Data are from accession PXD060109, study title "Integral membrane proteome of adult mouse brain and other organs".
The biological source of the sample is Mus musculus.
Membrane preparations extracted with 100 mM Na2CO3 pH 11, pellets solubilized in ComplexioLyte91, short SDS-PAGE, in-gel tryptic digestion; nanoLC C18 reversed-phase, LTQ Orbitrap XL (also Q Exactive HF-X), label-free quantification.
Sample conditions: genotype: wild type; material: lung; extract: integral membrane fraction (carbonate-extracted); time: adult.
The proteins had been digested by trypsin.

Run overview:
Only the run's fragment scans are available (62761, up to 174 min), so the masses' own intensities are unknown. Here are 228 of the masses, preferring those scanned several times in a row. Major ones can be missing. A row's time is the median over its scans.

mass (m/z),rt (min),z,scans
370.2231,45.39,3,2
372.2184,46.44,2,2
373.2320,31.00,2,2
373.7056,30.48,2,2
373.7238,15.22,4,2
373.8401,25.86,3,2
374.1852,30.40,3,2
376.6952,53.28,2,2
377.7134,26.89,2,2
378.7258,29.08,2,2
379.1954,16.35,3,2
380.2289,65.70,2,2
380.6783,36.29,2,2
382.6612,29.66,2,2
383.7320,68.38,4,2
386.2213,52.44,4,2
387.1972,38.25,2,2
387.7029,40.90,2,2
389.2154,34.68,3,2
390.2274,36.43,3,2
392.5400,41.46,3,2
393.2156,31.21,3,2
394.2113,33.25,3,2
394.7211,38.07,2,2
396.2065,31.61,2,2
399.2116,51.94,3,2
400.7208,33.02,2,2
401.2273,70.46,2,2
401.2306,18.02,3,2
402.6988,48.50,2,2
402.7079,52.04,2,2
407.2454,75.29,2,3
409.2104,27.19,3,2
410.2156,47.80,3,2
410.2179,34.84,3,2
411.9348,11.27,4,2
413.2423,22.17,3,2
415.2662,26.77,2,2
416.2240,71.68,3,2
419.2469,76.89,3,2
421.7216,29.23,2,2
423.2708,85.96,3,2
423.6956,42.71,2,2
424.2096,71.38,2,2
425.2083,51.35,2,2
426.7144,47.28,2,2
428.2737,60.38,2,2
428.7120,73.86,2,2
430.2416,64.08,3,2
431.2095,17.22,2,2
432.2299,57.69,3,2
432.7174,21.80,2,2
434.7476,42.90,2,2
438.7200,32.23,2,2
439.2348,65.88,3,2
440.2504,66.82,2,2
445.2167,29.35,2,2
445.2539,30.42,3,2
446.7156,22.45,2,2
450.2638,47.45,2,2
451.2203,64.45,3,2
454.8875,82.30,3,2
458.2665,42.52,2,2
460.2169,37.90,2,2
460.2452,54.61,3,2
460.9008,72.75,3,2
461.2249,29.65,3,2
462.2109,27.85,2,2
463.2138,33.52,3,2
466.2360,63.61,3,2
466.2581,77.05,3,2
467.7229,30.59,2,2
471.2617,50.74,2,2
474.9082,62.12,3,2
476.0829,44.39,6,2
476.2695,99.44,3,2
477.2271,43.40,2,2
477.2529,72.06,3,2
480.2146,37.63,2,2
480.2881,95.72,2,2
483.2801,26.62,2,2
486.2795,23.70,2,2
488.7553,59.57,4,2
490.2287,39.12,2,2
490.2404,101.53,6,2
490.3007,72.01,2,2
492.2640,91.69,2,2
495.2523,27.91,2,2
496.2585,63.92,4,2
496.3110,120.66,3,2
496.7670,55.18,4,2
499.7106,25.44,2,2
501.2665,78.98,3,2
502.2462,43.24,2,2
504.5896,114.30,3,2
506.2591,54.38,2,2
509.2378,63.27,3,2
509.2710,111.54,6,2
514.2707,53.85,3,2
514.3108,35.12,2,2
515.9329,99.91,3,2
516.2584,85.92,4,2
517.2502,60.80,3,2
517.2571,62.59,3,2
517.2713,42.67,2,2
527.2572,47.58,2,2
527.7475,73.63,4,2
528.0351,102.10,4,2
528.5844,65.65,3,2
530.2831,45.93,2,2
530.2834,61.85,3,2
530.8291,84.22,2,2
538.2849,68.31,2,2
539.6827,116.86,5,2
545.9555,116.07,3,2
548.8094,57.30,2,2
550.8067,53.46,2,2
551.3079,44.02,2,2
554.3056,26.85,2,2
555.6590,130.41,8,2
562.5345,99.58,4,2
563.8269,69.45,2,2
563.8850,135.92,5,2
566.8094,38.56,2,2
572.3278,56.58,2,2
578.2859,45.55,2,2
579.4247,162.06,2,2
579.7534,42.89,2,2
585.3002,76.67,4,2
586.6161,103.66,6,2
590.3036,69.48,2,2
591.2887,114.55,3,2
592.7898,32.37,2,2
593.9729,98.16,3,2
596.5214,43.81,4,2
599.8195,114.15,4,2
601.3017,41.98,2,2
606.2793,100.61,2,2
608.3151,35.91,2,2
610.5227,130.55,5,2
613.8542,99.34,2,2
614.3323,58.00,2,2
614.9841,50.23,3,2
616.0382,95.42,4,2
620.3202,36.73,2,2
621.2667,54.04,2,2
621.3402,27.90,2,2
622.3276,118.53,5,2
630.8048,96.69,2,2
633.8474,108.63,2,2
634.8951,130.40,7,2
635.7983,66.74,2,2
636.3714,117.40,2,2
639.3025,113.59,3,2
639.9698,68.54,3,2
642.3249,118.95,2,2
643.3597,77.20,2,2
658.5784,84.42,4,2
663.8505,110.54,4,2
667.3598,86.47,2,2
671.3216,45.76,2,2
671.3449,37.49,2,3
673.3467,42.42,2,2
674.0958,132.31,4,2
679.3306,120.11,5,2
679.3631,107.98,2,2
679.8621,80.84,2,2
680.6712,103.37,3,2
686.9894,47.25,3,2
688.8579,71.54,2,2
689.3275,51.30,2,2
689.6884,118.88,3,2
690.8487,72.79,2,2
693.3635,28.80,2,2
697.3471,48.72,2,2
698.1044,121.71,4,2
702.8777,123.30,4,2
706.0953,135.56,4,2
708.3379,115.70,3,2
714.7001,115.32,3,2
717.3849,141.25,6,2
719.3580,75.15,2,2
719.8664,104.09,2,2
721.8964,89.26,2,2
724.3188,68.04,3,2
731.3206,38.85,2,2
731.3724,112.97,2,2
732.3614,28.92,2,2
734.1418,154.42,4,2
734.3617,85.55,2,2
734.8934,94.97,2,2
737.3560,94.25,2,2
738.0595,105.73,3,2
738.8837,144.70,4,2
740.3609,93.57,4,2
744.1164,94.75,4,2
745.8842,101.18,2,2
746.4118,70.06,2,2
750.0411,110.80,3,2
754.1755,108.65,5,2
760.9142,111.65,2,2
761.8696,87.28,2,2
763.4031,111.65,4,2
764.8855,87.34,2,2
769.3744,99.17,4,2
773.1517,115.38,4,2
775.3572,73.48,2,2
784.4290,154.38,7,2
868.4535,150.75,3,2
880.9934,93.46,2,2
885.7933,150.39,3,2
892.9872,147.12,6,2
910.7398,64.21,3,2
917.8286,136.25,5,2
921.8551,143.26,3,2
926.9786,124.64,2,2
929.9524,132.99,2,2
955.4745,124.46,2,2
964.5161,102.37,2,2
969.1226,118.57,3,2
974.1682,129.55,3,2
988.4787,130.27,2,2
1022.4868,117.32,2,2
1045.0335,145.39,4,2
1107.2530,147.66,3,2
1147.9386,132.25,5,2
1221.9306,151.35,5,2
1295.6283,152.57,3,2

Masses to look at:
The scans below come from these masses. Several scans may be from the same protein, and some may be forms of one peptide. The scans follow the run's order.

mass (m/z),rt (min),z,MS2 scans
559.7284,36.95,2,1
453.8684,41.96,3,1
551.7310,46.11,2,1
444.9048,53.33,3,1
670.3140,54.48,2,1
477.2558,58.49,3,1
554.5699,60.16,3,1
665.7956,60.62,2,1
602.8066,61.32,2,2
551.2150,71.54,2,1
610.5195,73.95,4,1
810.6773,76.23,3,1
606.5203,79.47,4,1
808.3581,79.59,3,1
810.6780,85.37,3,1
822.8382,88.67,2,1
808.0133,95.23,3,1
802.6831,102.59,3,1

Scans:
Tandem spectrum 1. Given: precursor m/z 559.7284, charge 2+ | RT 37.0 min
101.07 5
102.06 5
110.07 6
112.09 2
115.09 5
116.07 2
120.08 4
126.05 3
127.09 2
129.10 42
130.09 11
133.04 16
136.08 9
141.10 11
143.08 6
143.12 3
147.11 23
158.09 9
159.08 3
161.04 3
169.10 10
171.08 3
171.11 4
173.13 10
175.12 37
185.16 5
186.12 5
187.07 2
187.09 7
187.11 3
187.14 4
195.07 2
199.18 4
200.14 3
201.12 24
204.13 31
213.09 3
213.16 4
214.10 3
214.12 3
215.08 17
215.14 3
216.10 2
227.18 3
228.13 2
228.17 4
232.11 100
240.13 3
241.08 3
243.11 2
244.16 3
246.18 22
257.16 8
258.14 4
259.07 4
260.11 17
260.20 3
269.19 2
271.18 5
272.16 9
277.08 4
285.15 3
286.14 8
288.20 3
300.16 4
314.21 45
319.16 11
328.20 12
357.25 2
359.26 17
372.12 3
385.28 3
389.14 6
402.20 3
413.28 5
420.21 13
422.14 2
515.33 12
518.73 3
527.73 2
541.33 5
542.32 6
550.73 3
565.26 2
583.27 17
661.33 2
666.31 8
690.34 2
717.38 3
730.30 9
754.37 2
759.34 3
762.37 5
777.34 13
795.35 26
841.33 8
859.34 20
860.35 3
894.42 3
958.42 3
Putative IDs:
1. C(+57.02)VEM(+15.99)YTDGK (confidence 99%)
Matched peaks:
ion	m/z
imm(E)	102.06
y1-H2O	129.10
y1-NH3	130.09
a1	133.04
imm(Y)	136.08
y1	147.11
y2-H2O	186.12
y2-NH3	187.11
y2	204.13
a2	232.11
b2	260.11
y3	319.16
b3	389.14
y4-H2O	402.20
y4	420.21
prec-H2O++	550.73
y5-H2O	565.26
y5	583.27
y6-CH4SO	666.31
y6	730.30
y7-CH4SO	795.35
y7-H2O	841.33
y7	859.34
y8-CH4SO	894.42
y8	958.42

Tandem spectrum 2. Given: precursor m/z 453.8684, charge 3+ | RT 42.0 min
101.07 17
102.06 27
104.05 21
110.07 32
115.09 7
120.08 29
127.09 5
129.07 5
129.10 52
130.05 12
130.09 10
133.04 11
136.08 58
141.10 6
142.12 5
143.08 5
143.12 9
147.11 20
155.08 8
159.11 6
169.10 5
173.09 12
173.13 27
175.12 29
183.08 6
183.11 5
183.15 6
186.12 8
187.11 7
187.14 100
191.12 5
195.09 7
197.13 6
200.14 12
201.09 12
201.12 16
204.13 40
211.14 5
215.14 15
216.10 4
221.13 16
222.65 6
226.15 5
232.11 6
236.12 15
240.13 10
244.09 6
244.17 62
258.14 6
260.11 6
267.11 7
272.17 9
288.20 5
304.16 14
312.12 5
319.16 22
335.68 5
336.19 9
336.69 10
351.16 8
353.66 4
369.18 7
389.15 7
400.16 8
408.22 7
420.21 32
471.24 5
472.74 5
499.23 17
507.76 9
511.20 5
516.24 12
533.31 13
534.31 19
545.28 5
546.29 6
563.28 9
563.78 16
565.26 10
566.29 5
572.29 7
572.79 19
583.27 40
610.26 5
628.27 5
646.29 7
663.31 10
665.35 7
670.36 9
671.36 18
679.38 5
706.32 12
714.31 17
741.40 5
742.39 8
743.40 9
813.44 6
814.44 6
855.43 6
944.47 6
Against scan 1, this peptide measures about 241.14 Da heavier. The peaks in common include that scan's y1, y2, y3, y4 and y5.
Putative IDs:
1. EKC(+57.02)VEMYTDGK (confidence 99%)
Matched peaks:
ion	m/z
a1	102.06
imm(M)	104.05
y1-H2O	129.10
y1-NH3	130.09
imm(C(cam))	133.04
imm(Y)	136.08
y1	147.11
y2-H2O	186.12
y2-NH3	187.11
y2	204.13
b2-H2O	240.13
b2	258.14
y3	319.16
internal-C(+57.02)VE	389.15
b3-H2O	400.16
y4	420.21
b4-H2O	499.23
y5-H2O	565.26
y5	583.27
b5-H2O	628.27
b5	646.29
y6	714.31

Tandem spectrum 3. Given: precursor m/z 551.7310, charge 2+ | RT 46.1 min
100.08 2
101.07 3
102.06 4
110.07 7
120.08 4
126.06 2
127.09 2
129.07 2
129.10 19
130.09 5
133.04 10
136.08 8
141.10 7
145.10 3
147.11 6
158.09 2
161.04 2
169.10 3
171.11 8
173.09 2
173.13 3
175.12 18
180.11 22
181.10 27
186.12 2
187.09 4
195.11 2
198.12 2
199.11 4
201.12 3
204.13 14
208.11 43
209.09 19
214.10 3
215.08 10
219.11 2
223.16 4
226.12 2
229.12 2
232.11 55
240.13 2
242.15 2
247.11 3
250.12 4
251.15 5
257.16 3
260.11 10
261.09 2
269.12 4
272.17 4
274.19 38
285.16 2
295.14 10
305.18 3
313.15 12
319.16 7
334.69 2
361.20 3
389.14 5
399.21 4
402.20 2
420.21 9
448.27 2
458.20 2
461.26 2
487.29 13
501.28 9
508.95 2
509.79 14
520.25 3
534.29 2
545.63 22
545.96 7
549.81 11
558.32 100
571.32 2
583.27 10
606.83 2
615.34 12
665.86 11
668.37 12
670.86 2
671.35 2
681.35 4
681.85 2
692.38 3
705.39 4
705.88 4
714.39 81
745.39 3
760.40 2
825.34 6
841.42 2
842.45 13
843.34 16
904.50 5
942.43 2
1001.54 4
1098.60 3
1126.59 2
Against scan 1, the neutral mass is about 15.99 Da lighter. Recurring here: scan 1's b2, y1, y2, y3, y4 and y5. Shifted by that mass: that scan's y7 to 843.34, y8 to 942.43.
Putative IDs:
1. C(+57.02)VEMYTDGK (confidence 99%)
Matched peaks:
ion	m/z
imm(E)	102.06
y1-H2O	129.10
y1-NH3	130.09
a1	133.04
imm(Y)	136.08
y1	147.11
y2-H2O	186.12
y2	204.13
a2	232.11
b2	260.11
y3	319.16
y4-H2O	402.20
y4	420.21
y5	583.27
y7-H2O	825.34
y7	843.34
y8	942.43

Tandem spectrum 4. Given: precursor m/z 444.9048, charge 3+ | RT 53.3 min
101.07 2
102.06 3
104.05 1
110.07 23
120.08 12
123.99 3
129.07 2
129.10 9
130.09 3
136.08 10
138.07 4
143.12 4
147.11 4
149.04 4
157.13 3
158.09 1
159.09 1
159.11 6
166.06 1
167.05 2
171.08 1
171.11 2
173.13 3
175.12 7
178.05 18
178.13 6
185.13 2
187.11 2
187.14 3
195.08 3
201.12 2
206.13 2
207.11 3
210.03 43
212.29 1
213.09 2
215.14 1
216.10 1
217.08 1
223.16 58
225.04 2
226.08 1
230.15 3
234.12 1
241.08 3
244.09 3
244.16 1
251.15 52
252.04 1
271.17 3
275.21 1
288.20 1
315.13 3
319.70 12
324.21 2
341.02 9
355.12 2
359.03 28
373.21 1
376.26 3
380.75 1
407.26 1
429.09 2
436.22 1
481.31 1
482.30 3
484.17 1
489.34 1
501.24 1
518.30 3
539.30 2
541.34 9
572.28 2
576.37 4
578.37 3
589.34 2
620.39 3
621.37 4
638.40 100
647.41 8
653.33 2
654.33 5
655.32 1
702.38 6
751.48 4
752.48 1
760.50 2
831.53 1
Putative IDs:
1. EENEAIASITKK (confidence 90%)
Matched peaks:
ion	m/z
a1	102.06
y1-H2O	129.10
y1-NH3	130.09
y1	147.11
b2-H2O	241.08
y2	275.21
y6++	324.21
b3-H2O	355.12
y3	376.26
y7++	380.75
y8-H2O++	407.26
b4-H2O	484.17
y4	489.34
y5	576.37
y6	647.41
y8	831.53

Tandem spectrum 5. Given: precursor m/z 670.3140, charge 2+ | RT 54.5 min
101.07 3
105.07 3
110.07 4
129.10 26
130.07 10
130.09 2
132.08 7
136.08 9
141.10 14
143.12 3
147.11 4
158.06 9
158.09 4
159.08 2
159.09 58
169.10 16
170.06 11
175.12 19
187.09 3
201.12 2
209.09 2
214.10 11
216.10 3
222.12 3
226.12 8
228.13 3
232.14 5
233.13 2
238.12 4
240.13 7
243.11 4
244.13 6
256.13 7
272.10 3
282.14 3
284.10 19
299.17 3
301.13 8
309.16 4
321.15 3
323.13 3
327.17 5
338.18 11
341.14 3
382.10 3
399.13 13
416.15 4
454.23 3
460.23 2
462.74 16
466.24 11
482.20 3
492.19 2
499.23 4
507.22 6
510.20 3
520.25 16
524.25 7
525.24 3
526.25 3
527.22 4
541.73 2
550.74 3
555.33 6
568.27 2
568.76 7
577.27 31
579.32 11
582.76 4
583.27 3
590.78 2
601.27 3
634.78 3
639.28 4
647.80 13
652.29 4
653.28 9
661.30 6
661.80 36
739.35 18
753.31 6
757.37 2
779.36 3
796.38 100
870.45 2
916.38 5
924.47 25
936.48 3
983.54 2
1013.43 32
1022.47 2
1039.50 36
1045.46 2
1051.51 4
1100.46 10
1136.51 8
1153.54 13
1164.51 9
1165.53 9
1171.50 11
Putative IDs:
1. WNDKGC(+57.02)LQYR (confidence 99%)
Matched peaks:
ion	m/z
imm(Q)	101.07
imm(Y)	136.08
y1-NH3	158.09
imm(W)	159.09
y1	175.12
internal-DK	244.13
b2-NH3	284.10
b2	301.13
y2-NH3	321.15
y2	338.18
b3-NH3	399.13
b3	416.15
y7-NH3++	454.23
y7++	462.74
y3	466.24
y8++	520.25
b4-NH3	527.22
y9-H2O++	568.27
y9-NH3++	568.76
y9++	577.27
y4	579.32
b5	601.27
prec-H2O++	661.30
prec-NH3++	661.80
y5	739.35
y6	796.38
y7	924.47
y8-NH3	1022.47
y8	1039.50
y9-NH3	1136.51
y9	1153.54

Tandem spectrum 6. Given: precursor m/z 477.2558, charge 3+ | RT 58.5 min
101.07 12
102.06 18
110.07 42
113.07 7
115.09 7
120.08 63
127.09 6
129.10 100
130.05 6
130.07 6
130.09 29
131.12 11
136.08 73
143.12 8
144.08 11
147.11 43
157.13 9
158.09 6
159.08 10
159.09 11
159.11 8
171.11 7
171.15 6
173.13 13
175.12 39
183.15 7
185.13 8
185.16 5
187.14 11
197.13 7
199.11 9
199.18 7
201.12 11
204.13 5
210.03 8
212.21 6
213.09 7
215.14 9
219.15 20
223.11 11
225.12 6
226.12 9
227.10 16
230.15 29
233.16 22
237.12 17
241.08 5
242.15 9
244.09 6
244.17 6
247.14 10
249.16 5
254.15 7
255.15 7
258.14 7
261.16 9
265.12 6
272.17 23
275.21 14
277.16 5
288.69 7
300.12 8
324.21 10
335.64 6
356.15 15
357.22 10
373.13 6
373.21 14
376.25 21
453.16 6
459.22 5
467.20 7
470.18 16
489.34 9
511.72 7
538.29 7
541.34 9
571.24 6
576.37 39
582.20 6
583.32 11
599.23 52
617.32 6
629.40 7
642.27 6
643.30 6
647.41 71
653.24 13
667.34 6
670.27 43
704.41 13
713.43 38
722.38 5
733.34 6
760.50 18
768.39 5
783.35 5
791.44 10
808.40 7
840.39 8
Against scan 4, this peptide measures about 97.05 Da heavier. Recurring here: that scan's y1, y2, y3, y4, y5, y6 and y6++.
Putative IDs:
1. PEENEAIASITKK (confidence 99%)
Matched peaks:
ion	m/z
imm(E)	102.06
y1-H2O	129.10
y1-NH3	130.09
y1	147.11
a2	199.11
b2	227.10
y2	275.21
y5++	288.69
y6++	324.21
b3	356.15
internal-EEN	373.13
y3	376.25
b4-NH3	453.16
y4	489.34
a5	571.24
y5	576.37
b5-NH3	582.20
b5	599.23
y6-H2O	629.40
a6	642.27
y6	647.41
b6-NH3	653.24
b6	670.27
y7	760.50
b7	783.35

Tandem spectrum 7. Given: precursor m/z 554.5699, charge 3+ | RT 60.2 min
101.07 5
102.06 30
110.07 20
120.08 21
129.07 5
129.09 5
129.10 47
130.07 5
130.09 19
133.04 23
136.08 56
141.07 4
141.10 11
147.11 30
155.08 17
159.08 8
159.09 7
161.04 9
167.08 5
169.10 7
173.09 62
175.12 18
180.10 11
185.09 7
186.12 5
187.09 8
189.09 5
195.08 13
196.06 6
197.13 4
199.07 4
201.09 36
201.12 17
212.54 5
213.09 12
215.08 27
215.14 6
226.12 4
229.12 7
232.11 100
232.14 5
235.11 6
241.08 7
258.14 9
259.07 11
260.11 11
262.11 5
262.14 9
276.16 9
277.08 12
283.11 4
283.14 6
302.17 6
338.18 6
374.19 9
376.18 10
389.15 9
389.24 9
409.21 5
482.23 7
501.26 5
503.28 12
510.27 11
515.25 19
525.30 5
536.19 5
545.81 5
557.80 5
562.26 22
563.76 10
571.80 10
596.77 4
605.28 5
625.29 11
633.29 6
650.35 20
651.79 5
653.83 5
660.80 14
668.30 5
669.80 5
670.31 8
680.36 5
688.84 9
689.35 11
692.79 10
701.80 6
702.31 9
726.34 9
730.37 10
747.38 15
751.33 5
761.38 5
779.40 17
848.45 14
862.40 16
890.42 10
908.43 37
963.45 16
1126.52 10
Relative to scan 1, the neutral mass is about 543.25 Da heavier. Recurring here: that scan's b2, b3 and y1. Moved by the same mass: that scan's y2 to 747.38 (y6 here), y3 to 862.40 (y7 here), y4 to 963.45 (y8 here), y5 to 1126.52 (y9 here).
Putative IDs:
1. C(+57.02)VEM(+15.99)YTDGKWNDK (confidence 99%)
Matched peaks:
ion	m/z
imm(E)	102.06
y1-H2O	129.10
y1-NH3	130.09
a1	133.04
imm(Y)	136.08
y1	147.11
imm(W)	159.09
a2	232.11
b2	260.11
y2	262.14
y6++	374.19
y3	376.18
b3	389.15
y8++	482.23
b4	536.19
y4	562.26
y9++	563.76
y11-CH4SO++	669.80
y11-H2O++	692.79
y11++	701.80
y11++ iso1	702.31
y6	747.38
y12++	751.33
y7	862.40
y8	963.45
y9	1126.52

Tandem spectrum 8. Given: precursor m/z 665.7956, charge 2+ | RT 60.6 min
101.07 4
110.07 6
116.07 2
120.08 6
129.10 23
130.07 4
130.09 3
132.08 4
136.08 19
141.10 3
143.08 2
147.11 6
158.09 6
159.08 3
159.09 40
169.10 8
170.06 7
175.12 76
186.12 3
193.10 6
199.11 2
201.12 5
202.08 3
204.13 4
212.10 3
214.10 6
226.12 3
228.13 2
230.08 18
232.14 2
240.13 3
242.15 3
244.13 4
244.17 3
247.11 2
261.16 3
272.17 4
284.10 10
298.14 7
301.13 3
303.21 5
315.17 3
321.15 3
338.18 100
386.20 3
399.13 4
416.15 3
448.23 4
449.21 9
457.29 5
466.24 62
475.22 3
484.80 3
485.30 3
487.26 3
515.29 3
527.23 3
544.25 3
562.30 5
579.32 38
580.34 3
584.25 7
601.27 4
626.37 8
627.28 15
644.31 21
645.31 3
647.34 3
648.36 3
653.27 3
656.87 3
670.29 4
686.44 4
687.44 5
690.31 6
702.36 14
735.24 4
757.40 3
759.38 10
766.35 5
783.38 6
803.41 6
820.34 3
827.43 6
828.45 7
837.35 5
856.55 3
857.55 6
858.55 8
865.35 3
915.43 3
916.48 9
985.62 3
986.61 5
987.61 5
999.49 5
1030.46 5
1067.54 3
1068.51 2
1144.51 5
Against scan 5, the neutral mass is about 9.04 Da lighter. The peaks in common include that scan's b2, b3, b5, y1, y2, y3 and y4. Shifted by that mass: scan 5's y7 to 915.43, y8 to 1030.46, y9 to 1144.51.
Putative IDs:
1. WNDKGC(+47.98)LQYR (confidence 90%)
Matched peaks:
ion	m/z
imm(Q)	101.07
imm(Y)	136.08
y1-NH3	158.09
imm(W)	159.09
y1	175.12
internal-KG	186.12
internal-ND-CO	202.08
internal-ND	230.08
internal-LQ	242.15
internal-DK	244.13
b2-NH3	284.10
b2	301.13
y2-NH3	321.15
y2	338.18
b3-NH3	399.13
b3	416.15
y3-H2O	448.23
y3-NH3	449.21
y3	466.24
b4-NH3	527.23
b4	544.25
y4-NH3	562.30
y4	579.32
b5-NH3	584.25
b5	601.27
b6-NH3	735.24
a7	837.35
b7	865.35
y7	915.43
y8	1030.46
y9	1144.51

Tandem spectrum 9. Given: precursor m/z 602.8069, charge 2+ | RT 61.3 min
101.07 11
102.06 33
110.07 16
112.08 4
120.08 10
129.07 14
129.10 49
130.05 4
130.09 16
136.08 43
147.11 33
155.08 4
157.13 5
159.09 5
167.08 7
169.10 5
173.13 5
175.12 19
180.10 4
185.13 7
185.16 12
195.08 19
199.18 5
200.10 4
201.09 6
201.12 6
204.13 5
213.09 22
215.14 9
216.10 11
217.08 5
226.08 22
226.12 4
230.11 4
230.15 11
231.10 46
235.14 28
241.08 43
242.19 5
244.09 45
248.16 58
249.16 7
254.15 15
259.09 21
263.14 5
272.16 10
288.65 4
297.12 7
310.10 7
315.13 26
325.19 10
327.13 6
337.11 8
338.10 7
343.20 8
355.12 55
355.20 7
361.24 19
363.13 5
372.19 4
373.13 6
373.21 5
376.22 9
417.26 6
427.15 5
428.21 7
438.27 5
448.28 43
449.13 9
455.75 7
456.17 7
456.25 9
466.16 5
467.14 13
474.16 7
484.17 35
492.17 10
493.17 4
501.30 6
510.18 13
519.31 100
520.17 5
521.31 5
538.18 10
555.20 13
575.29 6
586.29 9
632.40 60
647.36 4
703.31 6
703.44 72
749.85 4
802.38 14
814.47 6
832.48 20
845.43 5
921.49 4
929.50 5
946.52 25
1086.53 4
Relative to scan 4, the neutral mass is about 128.09 Da lighter. Shared peaks include scan 4's y1. Moved by the same mass: scan 4's y3 to 248.16 (y2 here), y4 to 361.24 (y3 here), y5 to 448.28 (y4 here), y6 to 519.31 (y5 here), y8 to 703.44 (y7 here).
Putative IDs:
1. EENEAIASITK (confidence 99%)
Matched peaks:
ion	m/z
a1	102.06
y1-H2O	129.10
y1-NH3	130.09
y1	147.11
internal-AI-CO	157.13
internal-SI-CO	173.13
internal-AI	185.13
internal-EA	201.09
internal-SI	201.12
internal-IT	215.14
internal-EN-CO	216.10
internal-EN-H2O	226.08
y2-H2O	230.15
a2	231.10
b2-H2O	241.08
internal-EN	244.09
y2	248.16
internal-IAS-H2O	254.15
b2	259.09
internal-IAS	272.16
internal-NEA-H2O	297.12
internal-NEA	315.13
internal-AIAS	343.20
b3-H2O	355.12
y3	361.24
b3	373.13
internal-ASIT	373.21
internal-NEAI	428.21
y4	448.28
b4-H2O	484.17
y5-H2O	501.30
y5	519.31
b5-H2O	555.20
y6	632.40
y7	703.44
y8-H2O	814.47
y8	832.48
y9-NH3	929.50
y9	946.52

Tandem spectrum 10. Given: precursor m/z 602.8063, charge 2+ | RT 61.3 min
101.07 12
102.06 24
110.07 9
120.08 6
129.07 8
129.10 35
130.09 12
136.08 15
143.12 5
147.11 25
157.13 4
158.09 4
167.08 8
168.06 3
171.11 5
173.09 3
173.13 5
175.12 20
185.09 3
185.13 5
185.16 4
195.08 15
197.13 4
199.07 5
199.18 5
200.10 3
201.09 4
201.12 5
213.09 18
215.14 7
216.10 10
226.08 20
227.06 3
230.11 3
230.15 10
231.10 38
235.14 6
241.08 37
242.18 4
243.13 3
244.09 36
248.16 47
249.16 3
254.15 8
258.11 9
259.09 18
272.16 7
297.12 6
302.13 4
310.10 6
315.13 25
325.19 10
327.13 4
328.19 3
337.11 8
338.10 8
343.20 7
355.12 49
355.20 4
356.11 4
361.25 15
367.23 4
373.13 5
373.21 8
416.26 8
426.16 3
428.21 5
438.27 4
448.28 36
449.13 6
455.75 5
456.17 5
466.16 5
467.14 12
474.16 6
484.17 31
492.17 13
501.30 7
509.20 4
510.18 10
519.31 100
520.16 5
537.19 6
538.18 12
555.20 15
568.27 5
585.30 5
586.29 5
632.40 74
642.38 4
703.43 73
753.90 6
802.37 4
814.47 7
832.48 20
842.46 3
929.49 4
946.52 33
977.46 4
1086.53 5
Same precursor as scan 9 and at about the same time. Recurring here: that scan's y2, y3, y4, y5, y6, y7, y8 and y9.
Putative IDs:
1. EENEAIASITK (confidence 99%)
Matched peaks:
ion	m/z
a1	102.06
y1-H2O	129.10
y1-NH3	130.09
y1	147.11
internal-AI-CO	157.13
internal-EA-CO	173.09
internal-SI-CO	173.13
internal-AI	185.13
internal-IT-H2O	197.13
internal-EA	201.09
internal-SI	201.12
internal-IT	215.14
internal-EN-CO	216.10
internal-EN-H2O	226.08
y2-H2O	230.15
a2	231.10
b2-H2O	241.08
internal-EN	244.09
y2	248.16
internal-IAS-H2O	254.15
b2	259.09
internal-IAS	272.16
internal-NEA-H2O	297.12
internal-NEA	315.13
internal-AIAS	343.20
b3-H2O	355.12
b3-NH3	356.11
y3	361.25
b3	373.13
internal-NEAI	428.21
y4	448.28
b4-H2O	484.17
y5-H2O	501.30
y5	519.31
b5-H2O	555.20
y6	632.40
y7	703.43
y8-H2O	814.47
y8	832.48
y9-NH3	929.49
y9	946.52

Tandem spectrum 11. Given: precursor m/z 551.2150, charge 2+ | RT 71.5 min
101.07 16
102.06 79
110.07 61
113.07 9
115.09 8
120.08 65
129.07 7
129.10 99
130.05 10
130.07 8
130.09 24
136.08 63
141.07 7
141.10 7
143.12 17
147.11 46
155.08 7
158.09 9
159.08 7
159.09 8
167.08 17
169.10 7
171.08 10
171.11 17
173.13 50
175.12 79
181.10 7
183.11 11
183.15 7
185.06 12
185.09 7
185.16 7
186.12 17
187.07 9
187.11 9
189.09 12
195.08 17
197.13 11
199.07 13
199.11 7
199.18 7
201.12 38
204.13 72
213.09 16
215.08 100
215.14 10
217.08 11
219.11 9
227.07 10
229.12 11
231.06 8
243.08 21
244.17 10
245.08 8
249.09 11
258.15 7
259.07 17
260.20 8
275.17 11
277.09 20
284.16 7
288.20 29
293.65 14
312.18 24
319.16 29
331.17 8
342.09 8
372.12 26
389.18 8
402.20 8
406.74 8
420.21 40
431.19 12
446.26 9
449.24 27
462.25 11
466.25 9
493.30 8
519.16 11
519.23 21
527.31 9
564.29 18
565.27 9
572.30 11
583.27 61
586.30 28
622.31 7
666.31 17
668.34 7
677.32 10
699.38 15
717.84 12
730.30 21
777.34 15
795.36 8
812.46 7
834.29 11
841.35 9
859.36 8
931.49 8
Relative to scan 1, this peptide measures about 17.03 Da lighter. Recurring here: that scan's y1, y2, y3, y4, y5, y6 and y7. Shifted by that mass: that scan's b2 to 243.08, b3 to 372.12.
Putative IDs:
1. C(+39.99)VEM(+15.99)YTDGK (confidence 75%)
Matched peaks:
ion	m/z
imm(E)	102.06
y1-H2O	129.10
y1-NH3	130.09
imm(Y)	136.08
y1	147.11
y2-H2O	186.12
y2-NH3	187.11
y2	204.13
a2	215.08
b2	243.08
y3	319.16
b3	372.12
y4-H2O	402.20
y4	420.21
b4	519.16
y5-H2O	565.27
y5	583.27
y6-CH4SO	666.31
y6	730.30
y7-CH4SO	795.36
y7	859.36

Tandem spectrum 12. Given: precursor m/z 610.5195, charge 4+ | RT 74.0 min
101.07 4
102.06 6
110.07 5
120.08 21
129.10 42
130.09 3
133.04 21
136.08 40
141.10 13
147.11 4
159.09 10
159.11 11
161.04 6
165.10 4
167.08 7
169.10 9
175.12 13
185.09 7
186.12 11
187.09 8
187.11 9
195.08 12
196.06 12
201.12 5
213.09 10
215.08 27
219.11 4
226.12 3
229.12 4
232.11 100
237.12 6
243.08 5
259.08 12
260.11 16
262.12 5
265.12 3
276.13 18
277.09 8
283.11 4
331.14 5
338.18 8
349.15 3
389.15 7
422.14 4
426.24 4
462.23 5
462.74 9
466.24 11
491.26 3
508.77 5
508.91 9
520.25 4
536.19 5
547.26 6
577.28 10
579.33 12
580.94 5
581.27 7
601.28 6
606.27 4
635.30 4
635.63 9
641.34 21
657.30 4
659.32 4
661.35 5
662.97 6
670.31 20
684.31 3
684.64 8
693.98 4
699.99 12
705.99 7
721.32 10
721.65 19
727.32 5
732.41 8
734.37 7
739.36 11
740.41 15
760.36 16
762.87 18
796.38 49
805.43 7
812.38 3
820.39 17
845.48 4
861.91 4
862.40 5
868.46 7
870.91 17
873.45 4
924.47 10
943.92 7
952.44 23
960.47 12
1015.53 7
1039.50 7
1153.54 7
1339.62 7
Against scan 7, the neutral mass is about 777.36 Da heavier. Shared peaks include that scan's b2, b3 and b4. Shifted by that mass, divided by the ion's charge: that scan's y1 to 924.47 (y7 here), y2 to 1039.50 (y8 here), y3 to 1153.54 (y9 here), y4 to 1339.62 (y10 here), y6++ to 762.87 (y12++ here).
Putative IDs:
1. C(+57.02)VEM(+15.99)YTDGKWNDKGC(+57.02)LQYR (confidence 99%)
Matched peaks:
ion	m/z
imm(Q)	101.07
imm(E)	102.06
a1	133.04
imm(Y)	136.08
imm(W)	159.09
y1	175.12
internal-GK	186.12
internal-VE-CO	201.12
internal-VE	229.12
a2	232.11
internal-YT-CO	237.12
internal-EM(+15.99)-H2O	259.08
b2	260.11
internal-YT	265.12
internal-EM(+15.99)	277.09
y2	338.18
b3	389.15
y7++	462.74
y3	466.24
y12+++	508.91
y8++	520.25
b4	536.19
y13+++	547.26
y9++	577.28
y4	579.33
y14+++	580.94
y14+++ iso1	581.27
prec-NH3++++	606.27
y15+++	635.30
y15+++ iso1	635.63
y10++	670.31
y16+++	684.31
y16+++ iso1	684.64
y17+++	727.32
y11++	734.37
y5	739.36
y12++	762.87
y6	796.38
y13++	820.39
y14-H2O++	861.91
y14-NH3++	862.40
y14++	870.91
y7	924.47
y15-NH3++	943.92
y15++	952.44
y8	1039.50
y9	1153.54
y10	1339.62
Probably co-isolated: FNSITSAYYR (2+, m/z 611.30): b2 262.12, b3 349.15, b4 462.23, y5 659.32, y6 760.36, y7 873.45

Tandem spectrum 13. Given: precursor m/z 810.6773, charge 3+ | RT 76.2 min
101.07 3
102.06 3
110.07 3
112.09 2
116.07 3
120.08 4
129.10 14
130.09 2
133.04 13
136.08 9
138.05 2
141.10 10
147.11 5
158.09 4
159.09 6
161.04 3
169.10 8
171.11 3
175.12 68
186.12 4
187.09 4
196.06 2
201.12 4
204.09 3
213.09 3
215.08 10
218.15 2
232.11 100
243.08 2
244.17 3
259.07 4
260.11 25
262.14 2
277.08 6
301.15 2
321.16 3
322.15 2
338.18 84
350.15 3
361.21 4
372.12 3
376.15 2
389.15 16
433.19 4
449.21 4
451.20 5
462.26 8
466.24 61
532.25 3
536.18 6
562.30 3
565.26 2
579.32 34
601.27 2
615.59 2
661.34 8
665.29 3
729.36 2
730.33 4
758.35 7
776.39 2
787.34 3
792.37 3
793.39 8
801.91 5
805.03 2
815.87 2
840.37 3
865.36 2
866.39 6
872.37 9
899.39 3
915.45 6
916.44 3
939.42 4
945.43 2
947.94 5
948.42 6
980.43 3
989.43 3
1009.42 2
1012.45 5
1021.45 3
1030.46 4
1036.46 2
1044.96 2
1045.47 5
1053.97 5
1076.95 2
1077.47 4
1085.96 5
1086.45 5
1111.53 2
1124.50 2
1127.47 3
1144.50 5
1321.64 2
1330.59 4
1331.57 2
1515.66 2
Relative to scan 12, the neutral mass is about 9.04 Da lighter. The peaks in common include scan 12's b2, b3, b4, y1, y2, y3 and y4. Moved by the same mass: scan 12's y5 to 730.33, y6 to 787.34, y7 to 915.45, y8 to 1030.46, y9 to 1144.50.
Putative IDs:
1. C(+57.02)VEM(+15.99)YTDGKWNDKGC(+47.98)LQYR (confidence 90%)
Matched peaks:
ion	m/z
imm(Q)	101.07
imm(E)	102.06
imm(R-NH3)	112.09
a1	133.04
imm(Y)	136.08
y1-NH3	158.09
imm(W)	159.09
y1	175.12
internal-GK	186.12
a2	232.11
internal-EM(+15.99)-H2O	259.07
b2	260.11
internal-EM(+15.99)	277.08
internal-DGK	301.15
y2-NH3	321.16
y2	338.18
internal-VEM(+15.99)	376.15
b3	389.15
y3-NH3	449.21
y3	466.24
b4	536.18
y4-NH3	562.30
y4	579.32
y5	730.33
y12++	758.35
y6	787.34
y13++	815.87
y14++	866.39
y7	915.45
y15-NH3++	939.42
y15++	947.94
y8-H2O	1012.45
y16++	1021.45
y8	1030.46
y17-H2O++	1076.95
y17++	1085.96
y9-NH3	1127.47
y9	1144.50
y10	1330.59

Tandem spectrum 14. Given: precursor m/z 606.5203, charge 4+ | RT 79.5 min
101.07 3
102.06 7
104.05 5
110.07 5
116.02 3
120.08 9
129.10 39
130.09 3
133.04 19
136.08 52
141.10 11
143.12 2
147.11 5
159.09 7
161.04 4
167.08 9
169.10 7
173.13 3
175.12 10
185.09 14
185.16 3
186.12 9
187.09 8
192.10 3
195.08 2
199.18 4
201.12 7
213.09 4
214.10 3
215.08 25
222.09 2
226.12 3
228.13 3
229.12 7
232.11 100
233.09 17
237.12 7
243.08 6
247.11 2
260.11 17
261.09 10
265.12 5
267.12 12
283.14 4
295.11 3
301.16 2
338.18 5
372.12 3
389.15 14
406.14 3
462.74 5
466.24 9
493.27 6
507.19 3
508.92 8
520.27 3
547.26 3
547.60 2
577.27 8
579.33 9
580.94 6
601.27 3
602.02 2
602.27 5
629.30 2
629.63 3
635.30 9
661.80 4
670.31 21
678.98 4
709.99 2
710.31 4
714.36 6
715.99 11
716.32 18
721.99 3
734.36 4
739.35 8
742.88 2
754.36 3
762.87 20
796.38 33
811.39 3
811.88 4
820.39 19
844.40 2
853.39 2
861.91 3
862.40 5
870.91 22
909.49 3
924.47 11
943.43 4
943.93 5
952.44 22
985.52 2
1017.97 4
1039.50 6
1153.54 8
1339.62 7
Relative to scan 12, this peptide measures about 16.00 Da lighter. Recurring here: scan 12's y12++, y12+++, y13++, y13+++, y14++, y14+++, y15++ and y15+++. Moved by the same mass, divided by the ion's charge: scan 12's y16+++ to 678.98, y17+++ to 721.99.
Putative IDs:
1. C(+57.02)VEMYTDGKWNDKGC(+57.02)LQYR (confidence 99%)
Matched peaks:
ion	m/z
imm(Q)	101.07
imm(E)	102.06
imm(M)	104.05
a1	133.04
imm(Y)	136.08
imm(W)	159.09
y1	175.12
internal-GK	186.12
internal-VE-CO	201.12
internal-VE	229.12
a2	232.11
internal-EM-CO	233.09
internal-YT-CO	237.12
internal-EM-H2O	243.08
internal-YT-H2O	247.11
b2	260.11
internal-EM	261.09
internal-YT	265.12
internal-MY-CO	267.12
internal-MY	295.11
y2	338.18
b3	389.15
y7++	462.74
y3	466.24
y12+++	508.92
y13+++	547.26
y9++	577.27
y4	579.33
y14+++	580.94
prec-H2O++++	602.02
prec-NH3++++	602.27
y15+++	635.30
y10-NH3++	661.80
y10++	670.31
y16+++	678.98
y17+++	721.99
y11++	734.36
y5	739.35
y12-NH3++	754.36
y12++	762.87
y6	796.38
y13-NH3++	811.88
y13++	820.39
y14-H2O++	861.91
y14-NH3++	862.40
y14++	870.91
y7	924.47
y15-H2O++	943.43
y15-NH3++	943.93
y15++	952.44
y16++	1017.97
y8	1039.50
y9	1153.54
y10	1339.62

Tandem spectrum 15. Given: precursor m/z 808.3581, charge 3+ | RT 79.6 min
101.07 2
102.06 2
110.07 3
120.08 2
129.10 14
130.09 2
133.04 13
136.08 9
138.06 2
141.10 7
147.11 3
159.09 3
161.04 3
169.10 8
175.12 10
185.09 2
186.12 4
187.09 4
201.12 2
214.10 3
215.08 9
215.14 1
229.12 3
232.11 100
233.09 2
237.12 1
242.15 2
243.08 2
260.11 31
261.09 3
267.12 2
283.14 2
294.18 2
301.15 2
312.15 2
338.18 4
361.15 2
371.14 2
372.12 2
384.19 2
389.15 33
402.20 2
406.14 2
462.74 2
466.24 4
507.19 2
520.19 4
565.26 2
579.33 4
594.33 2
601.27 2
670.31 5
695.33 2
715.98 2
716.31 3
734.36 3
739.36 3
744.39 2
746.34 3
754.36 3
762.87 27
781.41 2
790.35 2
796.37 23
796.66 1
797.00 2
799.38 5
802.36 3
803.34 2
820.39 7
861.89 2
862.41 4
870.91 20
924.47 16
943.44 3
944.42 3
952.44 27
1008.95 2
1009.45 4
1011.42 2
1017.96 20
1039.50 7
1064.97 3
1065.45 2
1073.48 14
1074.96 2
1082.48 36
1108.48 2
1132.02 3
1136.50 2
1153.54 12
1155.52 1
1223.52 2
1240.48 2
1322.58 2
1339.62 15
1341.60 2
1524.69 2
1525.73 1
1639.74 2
Same neutral mass as scan 14, in a different charge state and at about the same time. Shared peaks include scan 14's y10, y10++, y11++, y12++, y13++, y14++, y15++ and y16++.
Putative IDs:
1. C(+57.02)VEMYTDGKWNDKGC(+57.02)LQYR (confidence 99%)
Matched peaks:
ion	m/z
imm(Q)	101.07
imm(E)	102.06
a1	133.04
imm(Y)	136.08
imm(W)	159.09
y1	175.12
internal-GK	186.12
internal-VE-CO	201.12
internal-VE	229.12
a2	232.11
internal-EM-CO	233.09
internal-LQ	242.15
internal-EM-H2O	243.08
b2	260.11
internal-EM	261.09
internal-DGK	301.15
y2	338.18
a3	361.15
b3-H2O	371.14
b3	389.15
internal-TDGK	402.20
y7++	462.74
y3	466.24
b4	520.19
y4	579.33
y10++	670.31
y11++	734.36
y5	739.36
y12-NH3++	754.36
y12++	762.87
y6	796.37
prec-H2O+++	802.36
y13++	820.39
y14++	870.91
y7	924.47
y15-H2O++	943.44
y15++	952.44
y16-H2O++	1008.95
y16-NH3++	1009.45
y16++	1017.96
y8	1039.50
y17-H2O++	1073.48
y17++	1082.48
y18++	1132.02
y9-NH3	1136.50
y9	1153.54
y10-NH3	1322.58
y10	1339.62

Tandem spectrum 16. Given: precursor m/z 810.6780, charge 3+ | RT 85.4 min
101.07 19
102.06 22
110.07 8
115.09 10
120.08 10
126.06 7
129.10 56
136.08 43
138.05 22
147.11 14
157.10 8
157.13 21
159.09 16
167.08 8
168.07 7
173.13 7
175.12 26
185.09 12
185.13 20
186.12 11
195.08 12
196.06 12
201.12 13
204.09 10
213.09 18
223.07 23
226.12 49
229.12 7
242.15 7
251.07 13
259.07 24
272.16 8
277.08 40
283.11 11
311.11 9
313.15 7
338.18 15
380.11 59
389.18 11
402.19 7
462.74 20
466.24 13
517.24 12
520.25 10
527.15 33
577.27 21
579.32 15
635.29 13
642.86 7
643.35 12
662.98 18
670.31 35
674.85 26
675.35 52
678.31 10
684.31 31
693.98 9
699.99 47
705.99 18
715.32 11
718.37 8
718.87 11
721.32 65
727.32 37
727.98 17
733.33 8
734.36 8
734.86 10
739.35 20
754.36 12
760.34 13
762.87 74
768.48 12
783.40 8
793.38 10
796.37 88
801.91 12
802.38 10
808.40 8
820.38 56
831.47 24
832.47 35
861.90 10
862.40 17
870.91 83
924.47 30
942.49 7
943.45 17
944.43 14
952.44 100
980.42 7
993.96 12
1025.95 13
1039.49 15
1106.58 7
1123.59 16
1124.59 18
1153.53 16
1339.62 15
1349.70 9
The same precursor as scan 13, but 9 min later. A modification may sit on another residue here, which would move the fragments between the two sites. The peaks in common include that scan's y1, y2, y3 and y4.
Putative IDs:
1. C(+47.98)VEM(+15.99)YTDGKWNDKGC(+57.02)LQYR (confidence 85%)
Matched peaks:
ion	m/z
imm(Q)	101.07
imm(E)	102.06
imm(Y)	136.08
imm(W)	159.09
y1	175.12
internal-GK	186.12
internal-VE-CO	201.12
a2	223.07
internal-VE	229.12
internal-LQ	242.15
b2	251.07
internal-EM(+15.99)-H2O	259.07
internal-EM(+15.99)	277.08
internal-M(+15.99)Y-CO	283.11
internal-M(+15.99)Y	311.11
y2	338.18
b3	380.11
y7++	462.74
y3	466.24
y8++	520.25
b4	527.15
y9++	577.27
y4	579.32
y10++	670.31
y16+++	684.31
y17+++	727.32
y11++	734.36
y11++ iso1	734.86
y5	739.35
y12-NH3++	754.36
y12++	762.87
y6	796.37
y13++	820.38
y14-H2O++	861.90
y14-NH3++	862.40
y14++	870.91
y7	924.47
y15++	952.44
y16-CH4SO++	993.96
y16++	1025.95
y8	1039.49
y9	1153.53
y10	1339.62

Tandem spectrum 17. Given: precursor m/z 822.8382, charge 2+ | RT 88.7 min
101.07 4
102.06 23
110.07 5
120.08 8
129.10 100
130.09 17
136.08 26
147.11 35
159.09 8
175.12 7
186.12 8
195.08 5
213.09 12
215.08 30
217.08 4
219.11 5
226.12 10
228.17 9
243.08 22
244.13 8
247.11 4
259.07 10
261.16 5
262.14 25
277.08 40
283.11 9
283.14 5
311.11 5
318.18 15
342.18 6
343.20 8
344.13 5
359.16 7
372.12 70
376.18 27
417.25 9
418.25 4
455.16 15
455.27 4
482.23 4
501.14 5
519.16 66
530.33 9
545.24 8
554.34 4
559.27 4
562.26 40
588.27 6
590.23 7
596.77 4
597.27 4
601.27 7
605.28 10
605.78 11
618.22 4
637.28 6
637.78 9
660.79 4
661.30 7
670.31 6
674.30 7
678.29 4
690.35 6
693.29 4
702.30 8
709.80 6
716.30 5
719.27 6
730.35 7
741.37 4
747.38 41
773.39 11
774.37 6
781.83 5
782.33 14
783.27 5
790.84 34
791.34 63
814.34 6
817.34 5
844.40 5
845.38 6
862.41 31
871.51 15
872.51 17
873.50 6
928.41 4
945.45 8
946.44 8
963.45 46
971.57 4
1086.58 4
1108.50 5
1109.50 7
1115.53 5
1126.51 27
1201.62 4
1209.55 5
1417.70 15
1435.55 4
Against scan 7, the neutral mass is about 17.03 Da lighter. The peaks in common include scan 7's y2, y3, y4, y6, y7, y8, y8++ and y9. Shifted by that mass: scan 7's b2 to 243.08, b3 to 372.12, b4 to 519.16.
Putative IDs:
1. C(+39.99)VEM(+15.99)YTDGKWNDK (confidence 75%)
Matched peaks:
ion	m/z
imm(E)	102.06
y1-H2O	129.10
y1-NH3	130.09
imm(Y)	136.08
y1	147.11
imm(W)	159.09
internal-GK	186.12
a2	215.08
internal-TD	217.08
b2	243.08
y2-H2O	244.13
internal-EM(+15.99)-H2O	259.07
y2	262.14
internal-EM(+15.99)	277.08
internal-M(+15.99)Y-CO	283.11
internal-M(+15.99)Y	311.11
a3	344.13
y3-NH3	359.16
b3	372.12
y3	376.18
b4-CH4SO	455.16
y8++	482.23
b4-H2O	501.14
b4	519.16
y4-NH3	545.24
y4	562.26
y10-CH4SO++	605.28
y10-CH4SO++ iso1	605.78
b5-CH4SO	618.22
y10++	637.28
y10++ iso1	637.78
y5	690.35
y11-NH3++	693.29
b6-CH4SO	719.27
y6-NH3	730.35
y6	747.38
b6	783.27
prec-CH4SO++	790.84
prec-CH4SO++ iso1	791.34
y7-H2O	844.40
y7-NH3	845.38
y7	862.41
y8-H2O	945.45
y8	963.45
y9-H2O	1108.50
y9-H2O iso1	1109.50
y9	1126.51
y10-CH4SO	1209.55

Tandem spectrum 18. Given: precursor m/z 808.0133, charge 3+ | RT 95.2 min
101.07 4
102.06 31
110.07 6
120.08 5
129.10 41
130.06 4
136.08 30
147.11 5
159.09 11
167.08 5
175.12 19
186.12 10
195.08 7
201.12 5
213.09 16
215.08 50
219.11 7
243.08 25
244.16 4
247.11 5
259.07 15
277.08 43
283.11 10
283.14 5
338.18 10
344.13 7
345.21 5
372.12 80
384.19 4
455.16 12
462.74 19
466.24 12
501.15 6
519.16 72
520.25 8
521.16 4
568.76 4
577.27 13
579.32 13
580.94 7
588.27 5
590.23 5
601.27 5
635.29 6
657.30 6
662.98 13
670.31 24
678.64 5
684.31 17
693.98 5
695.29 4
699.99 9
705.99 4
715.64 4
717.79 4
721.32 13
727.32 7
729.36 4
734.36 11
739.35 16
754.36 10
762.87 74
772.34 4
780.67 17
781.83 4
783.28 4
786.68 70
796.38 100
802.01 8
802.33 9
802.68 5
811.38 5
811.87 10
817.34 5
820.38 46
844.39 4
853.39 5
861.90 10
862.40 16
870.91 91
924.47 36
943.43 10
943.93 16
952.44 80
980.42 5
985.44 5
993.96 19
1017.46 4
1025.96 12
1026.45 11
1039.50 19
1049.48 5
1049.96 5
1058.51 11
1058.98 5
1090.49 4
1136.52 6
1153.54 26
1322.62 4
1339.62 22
Compared with scan 12, this peptide measures about 17.03 Da lighter. Shared peaks include scan 12's y10++, y11++, y12++, y13++, y14++, y15++, y16+++ and y17+++. Moved by the same mass: that scan's b2 to 243.08, b3 to 372.12, b4 to 519.16.
Putative IDs:
1. C(+39.99)VEM(+15.99)YTDGKWNDKGC(+57.02)LQYR (confidence 75%)
Matched peaks:
ion	m/z
imm(Q)	101.07
imm(E)	102.06
imm(Y)	136.08
imm(W)	159.09
y1	175.12
internal-GK	186.12
a2	215.08
b2	243.08
internal-EM(+15.99)-H2O	259.07
internal-EM(+15.99)	277.08
y2	338.18
a3	344.13
b3	372.12
b4-CH4SO	455.16
y7++	462.74
y3	466.24
b4-H2O	501.15
b4	519.16
y8++	520.25
y9-NH3++	568.76
y9++	577.27
y4	579.32
y10++	670.31
y16+++	684.31
y17+++	727.32
y11++	734.36
y5	739.35
y12-NH3++	754.36
y12++	762.87
prec-CH4SO+++	786.68
y6	796.38
prec-H2O+++	802.01
y13-H2O++	811.38
y13-NH3++	811.87
y13++	820.38
y14-H2O++	861.90
y14-NH3++	862.40
y14++	870.91
y7	924.47
y15-H2O++	943.43
y15-NH3++	943.93
y15++	952.44
y16-CH4SO++	993.96
y16++	1025.96
y8	1039.50
y17++	1090.49
y9-NH3	1136.52
y9	1153.54
y10	1339.62

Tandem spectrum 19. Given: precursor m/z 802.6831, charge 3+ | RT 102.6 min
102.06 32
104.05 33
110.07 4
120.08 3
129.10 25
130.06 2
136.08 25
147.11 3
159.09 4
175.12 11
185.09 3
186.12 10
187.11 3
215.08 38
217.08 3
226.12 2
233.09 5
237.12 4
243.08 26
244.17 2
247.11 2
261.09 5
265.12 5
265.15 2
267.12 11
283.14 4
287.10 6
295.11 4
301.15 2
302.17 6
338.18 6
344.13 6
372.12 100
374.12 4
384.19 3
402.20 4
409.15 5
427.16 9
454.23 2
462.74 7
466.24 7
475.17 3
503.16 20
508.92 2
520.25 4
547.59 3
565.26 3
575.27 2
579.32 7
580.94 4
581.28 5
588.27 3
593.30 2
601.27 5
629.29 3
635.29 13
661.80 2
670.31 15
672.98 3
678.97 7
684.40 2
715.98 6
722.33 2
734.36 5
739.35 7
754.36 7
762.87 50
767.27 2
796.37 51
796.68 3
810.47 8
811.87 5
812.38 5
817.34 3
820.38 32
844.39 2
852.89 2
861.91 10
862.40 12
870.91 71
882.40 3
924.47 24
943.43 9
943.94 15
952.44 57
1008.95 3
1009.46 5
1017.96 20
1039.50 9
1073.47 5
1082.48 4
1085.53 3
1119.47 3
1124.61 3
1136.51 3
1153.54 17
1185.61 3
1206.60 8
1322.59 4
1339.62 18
Compared with scan 14, the neutral mass is about 17.02 Da lighter. Shared peaks include that scan's y10++, y11++, y12++, y13++, y14++, y15++, y16++ and y16+++. Shifted by that mass: scan 14's b2 to 243.08, b3 to 372.12.
Putative IDs:
1. C(+39.99)VEMYTDGKWNDKGC(+57.02)LQYR (confidence 75%)
Matched peaks:
ion	m/z
imm(E)	102.06
imm(M)	104.05
imm(Y)	136.08
imm(W)	159.09
y1	175.12
internal-GK	186.12
a2	215.08
internal-TD	217.08
internal-EM-CO	233.09
internal-YT-CO	237.12
b2	243.08
internal-YT-H2O	247.11
internal-EM	261.09
internal-YT	265.12
internal-MY-CO	267.12
internal-MY	295.11
internal-DGK	301.15
y2	338.18
a3	344.13
b3	372.12
internal-TDGK	402.20
y7-NH3++	454.23
y7++	462.74
y3	466.24
a4	475.17
b4	503.16
y8++	520.25
y4	579.32
y10-NH3++	661.80
y10++	670.31
y16+++	678.97
y5-NH3	722.33
y11++	734.36
y5	739.35
y12-NH3++	754.36
y12++	762.87
b6	767.27
y6	796.37
prec-H2O+++	796.68
y13-NH3++	811.87
y13++	820.38
y14-H2O++	861.91
y14-NH3++	862.40
y14++	870.91
y7	924.47
y15-H2O++	943.43
y15-H2O++ iso1	943.94
y15++	952.44
y16-H2O++	1008.95
y16-H2O++ iso1	1009.46
y16++	1017.96
y8	1039.50
y17-H2O++	1073.47
y17++	1082.48
y9-NH3	1136.51
y9	1153.54
y10-NH3	1322.59
y10	1339.62

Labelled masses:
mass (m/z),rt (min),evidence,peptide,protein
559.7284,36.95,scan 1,C(+57.02)VEM(+15.99)YTDGK,Sftpa1
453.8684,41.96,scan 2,EKC(+57.02)VEMYTDGK,Sftpa1
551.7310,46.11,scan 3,C(+57.02)VEMYTDGK,Sftpa1
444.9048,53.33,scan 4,EENEAIASITKK,Sftpa1
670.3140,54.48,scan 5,WNDKGC(+57.02)LQYR,Sftpa1
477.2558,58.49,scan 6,PEENEAIASITKK,Sftpa1
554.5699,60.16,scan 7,C(+57.02)VEM(+15.99)YTDGKWNDK,Sftpa1
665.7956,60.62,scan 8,WNDKGC(+47.98)LQYR,Sftpa1
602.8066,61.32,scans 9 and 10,EENEAIASITK,Sftpa1
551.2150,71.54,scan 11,C(+39.99)VEM(+15.99)YTDGK (uncertain),"Sftpa1, if the peptide is right"
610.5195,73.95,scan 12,C(+57.02)VEM(+15.99)YTDGKWNDKGC(+57.02)LQYR,Sftpa1
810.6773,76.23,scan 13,C(+57.02)VEM(+15.99)YTDGKWNDKGC(+47.98)LQYR,Sftpa1
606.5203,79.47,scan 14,C(+57.02)VEMYTDGKWNDKGC(+57.02)LQYR,Sftpa1
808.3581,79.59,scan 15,C(+57.02)VEMYTDGKWNDKGC(+57.02)LQYR,Sftpa1
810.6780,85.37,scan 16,C(+47.98)VEM(+15.99)YTDGKWNDKGC(+57.02)LQYR,Sftpa1
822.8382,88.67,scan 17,C(+39.99)VEM(+15.99)YTDGKWNDK (uncertain),"Sftpa1, if the peptide is right"
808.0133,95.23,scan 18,C(+39.99)VEM(+15.99)YTDGKWNDKGC(+57.02)LQYR (uncertain),"Sftpa1, if the peptide is right"
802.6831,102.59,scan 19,C(+39.99)VEMYTDGKWNDKGC(+57.02)LQYR (uncertain),"Sftpa1, if the peptide is right"

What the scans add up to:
- Scans 1, 2, 3, 4, 5, 6, 7, 8, 9, 10, 12, 13, 14, 15 and 16: 8 peptides of Pulmonary surfactant-associated protein A (Sftpa1, P35242). These scans cover residues 168-180 and 222-242 of its 248 residues. Scans 11, 17, 18 and 19 may belong here too.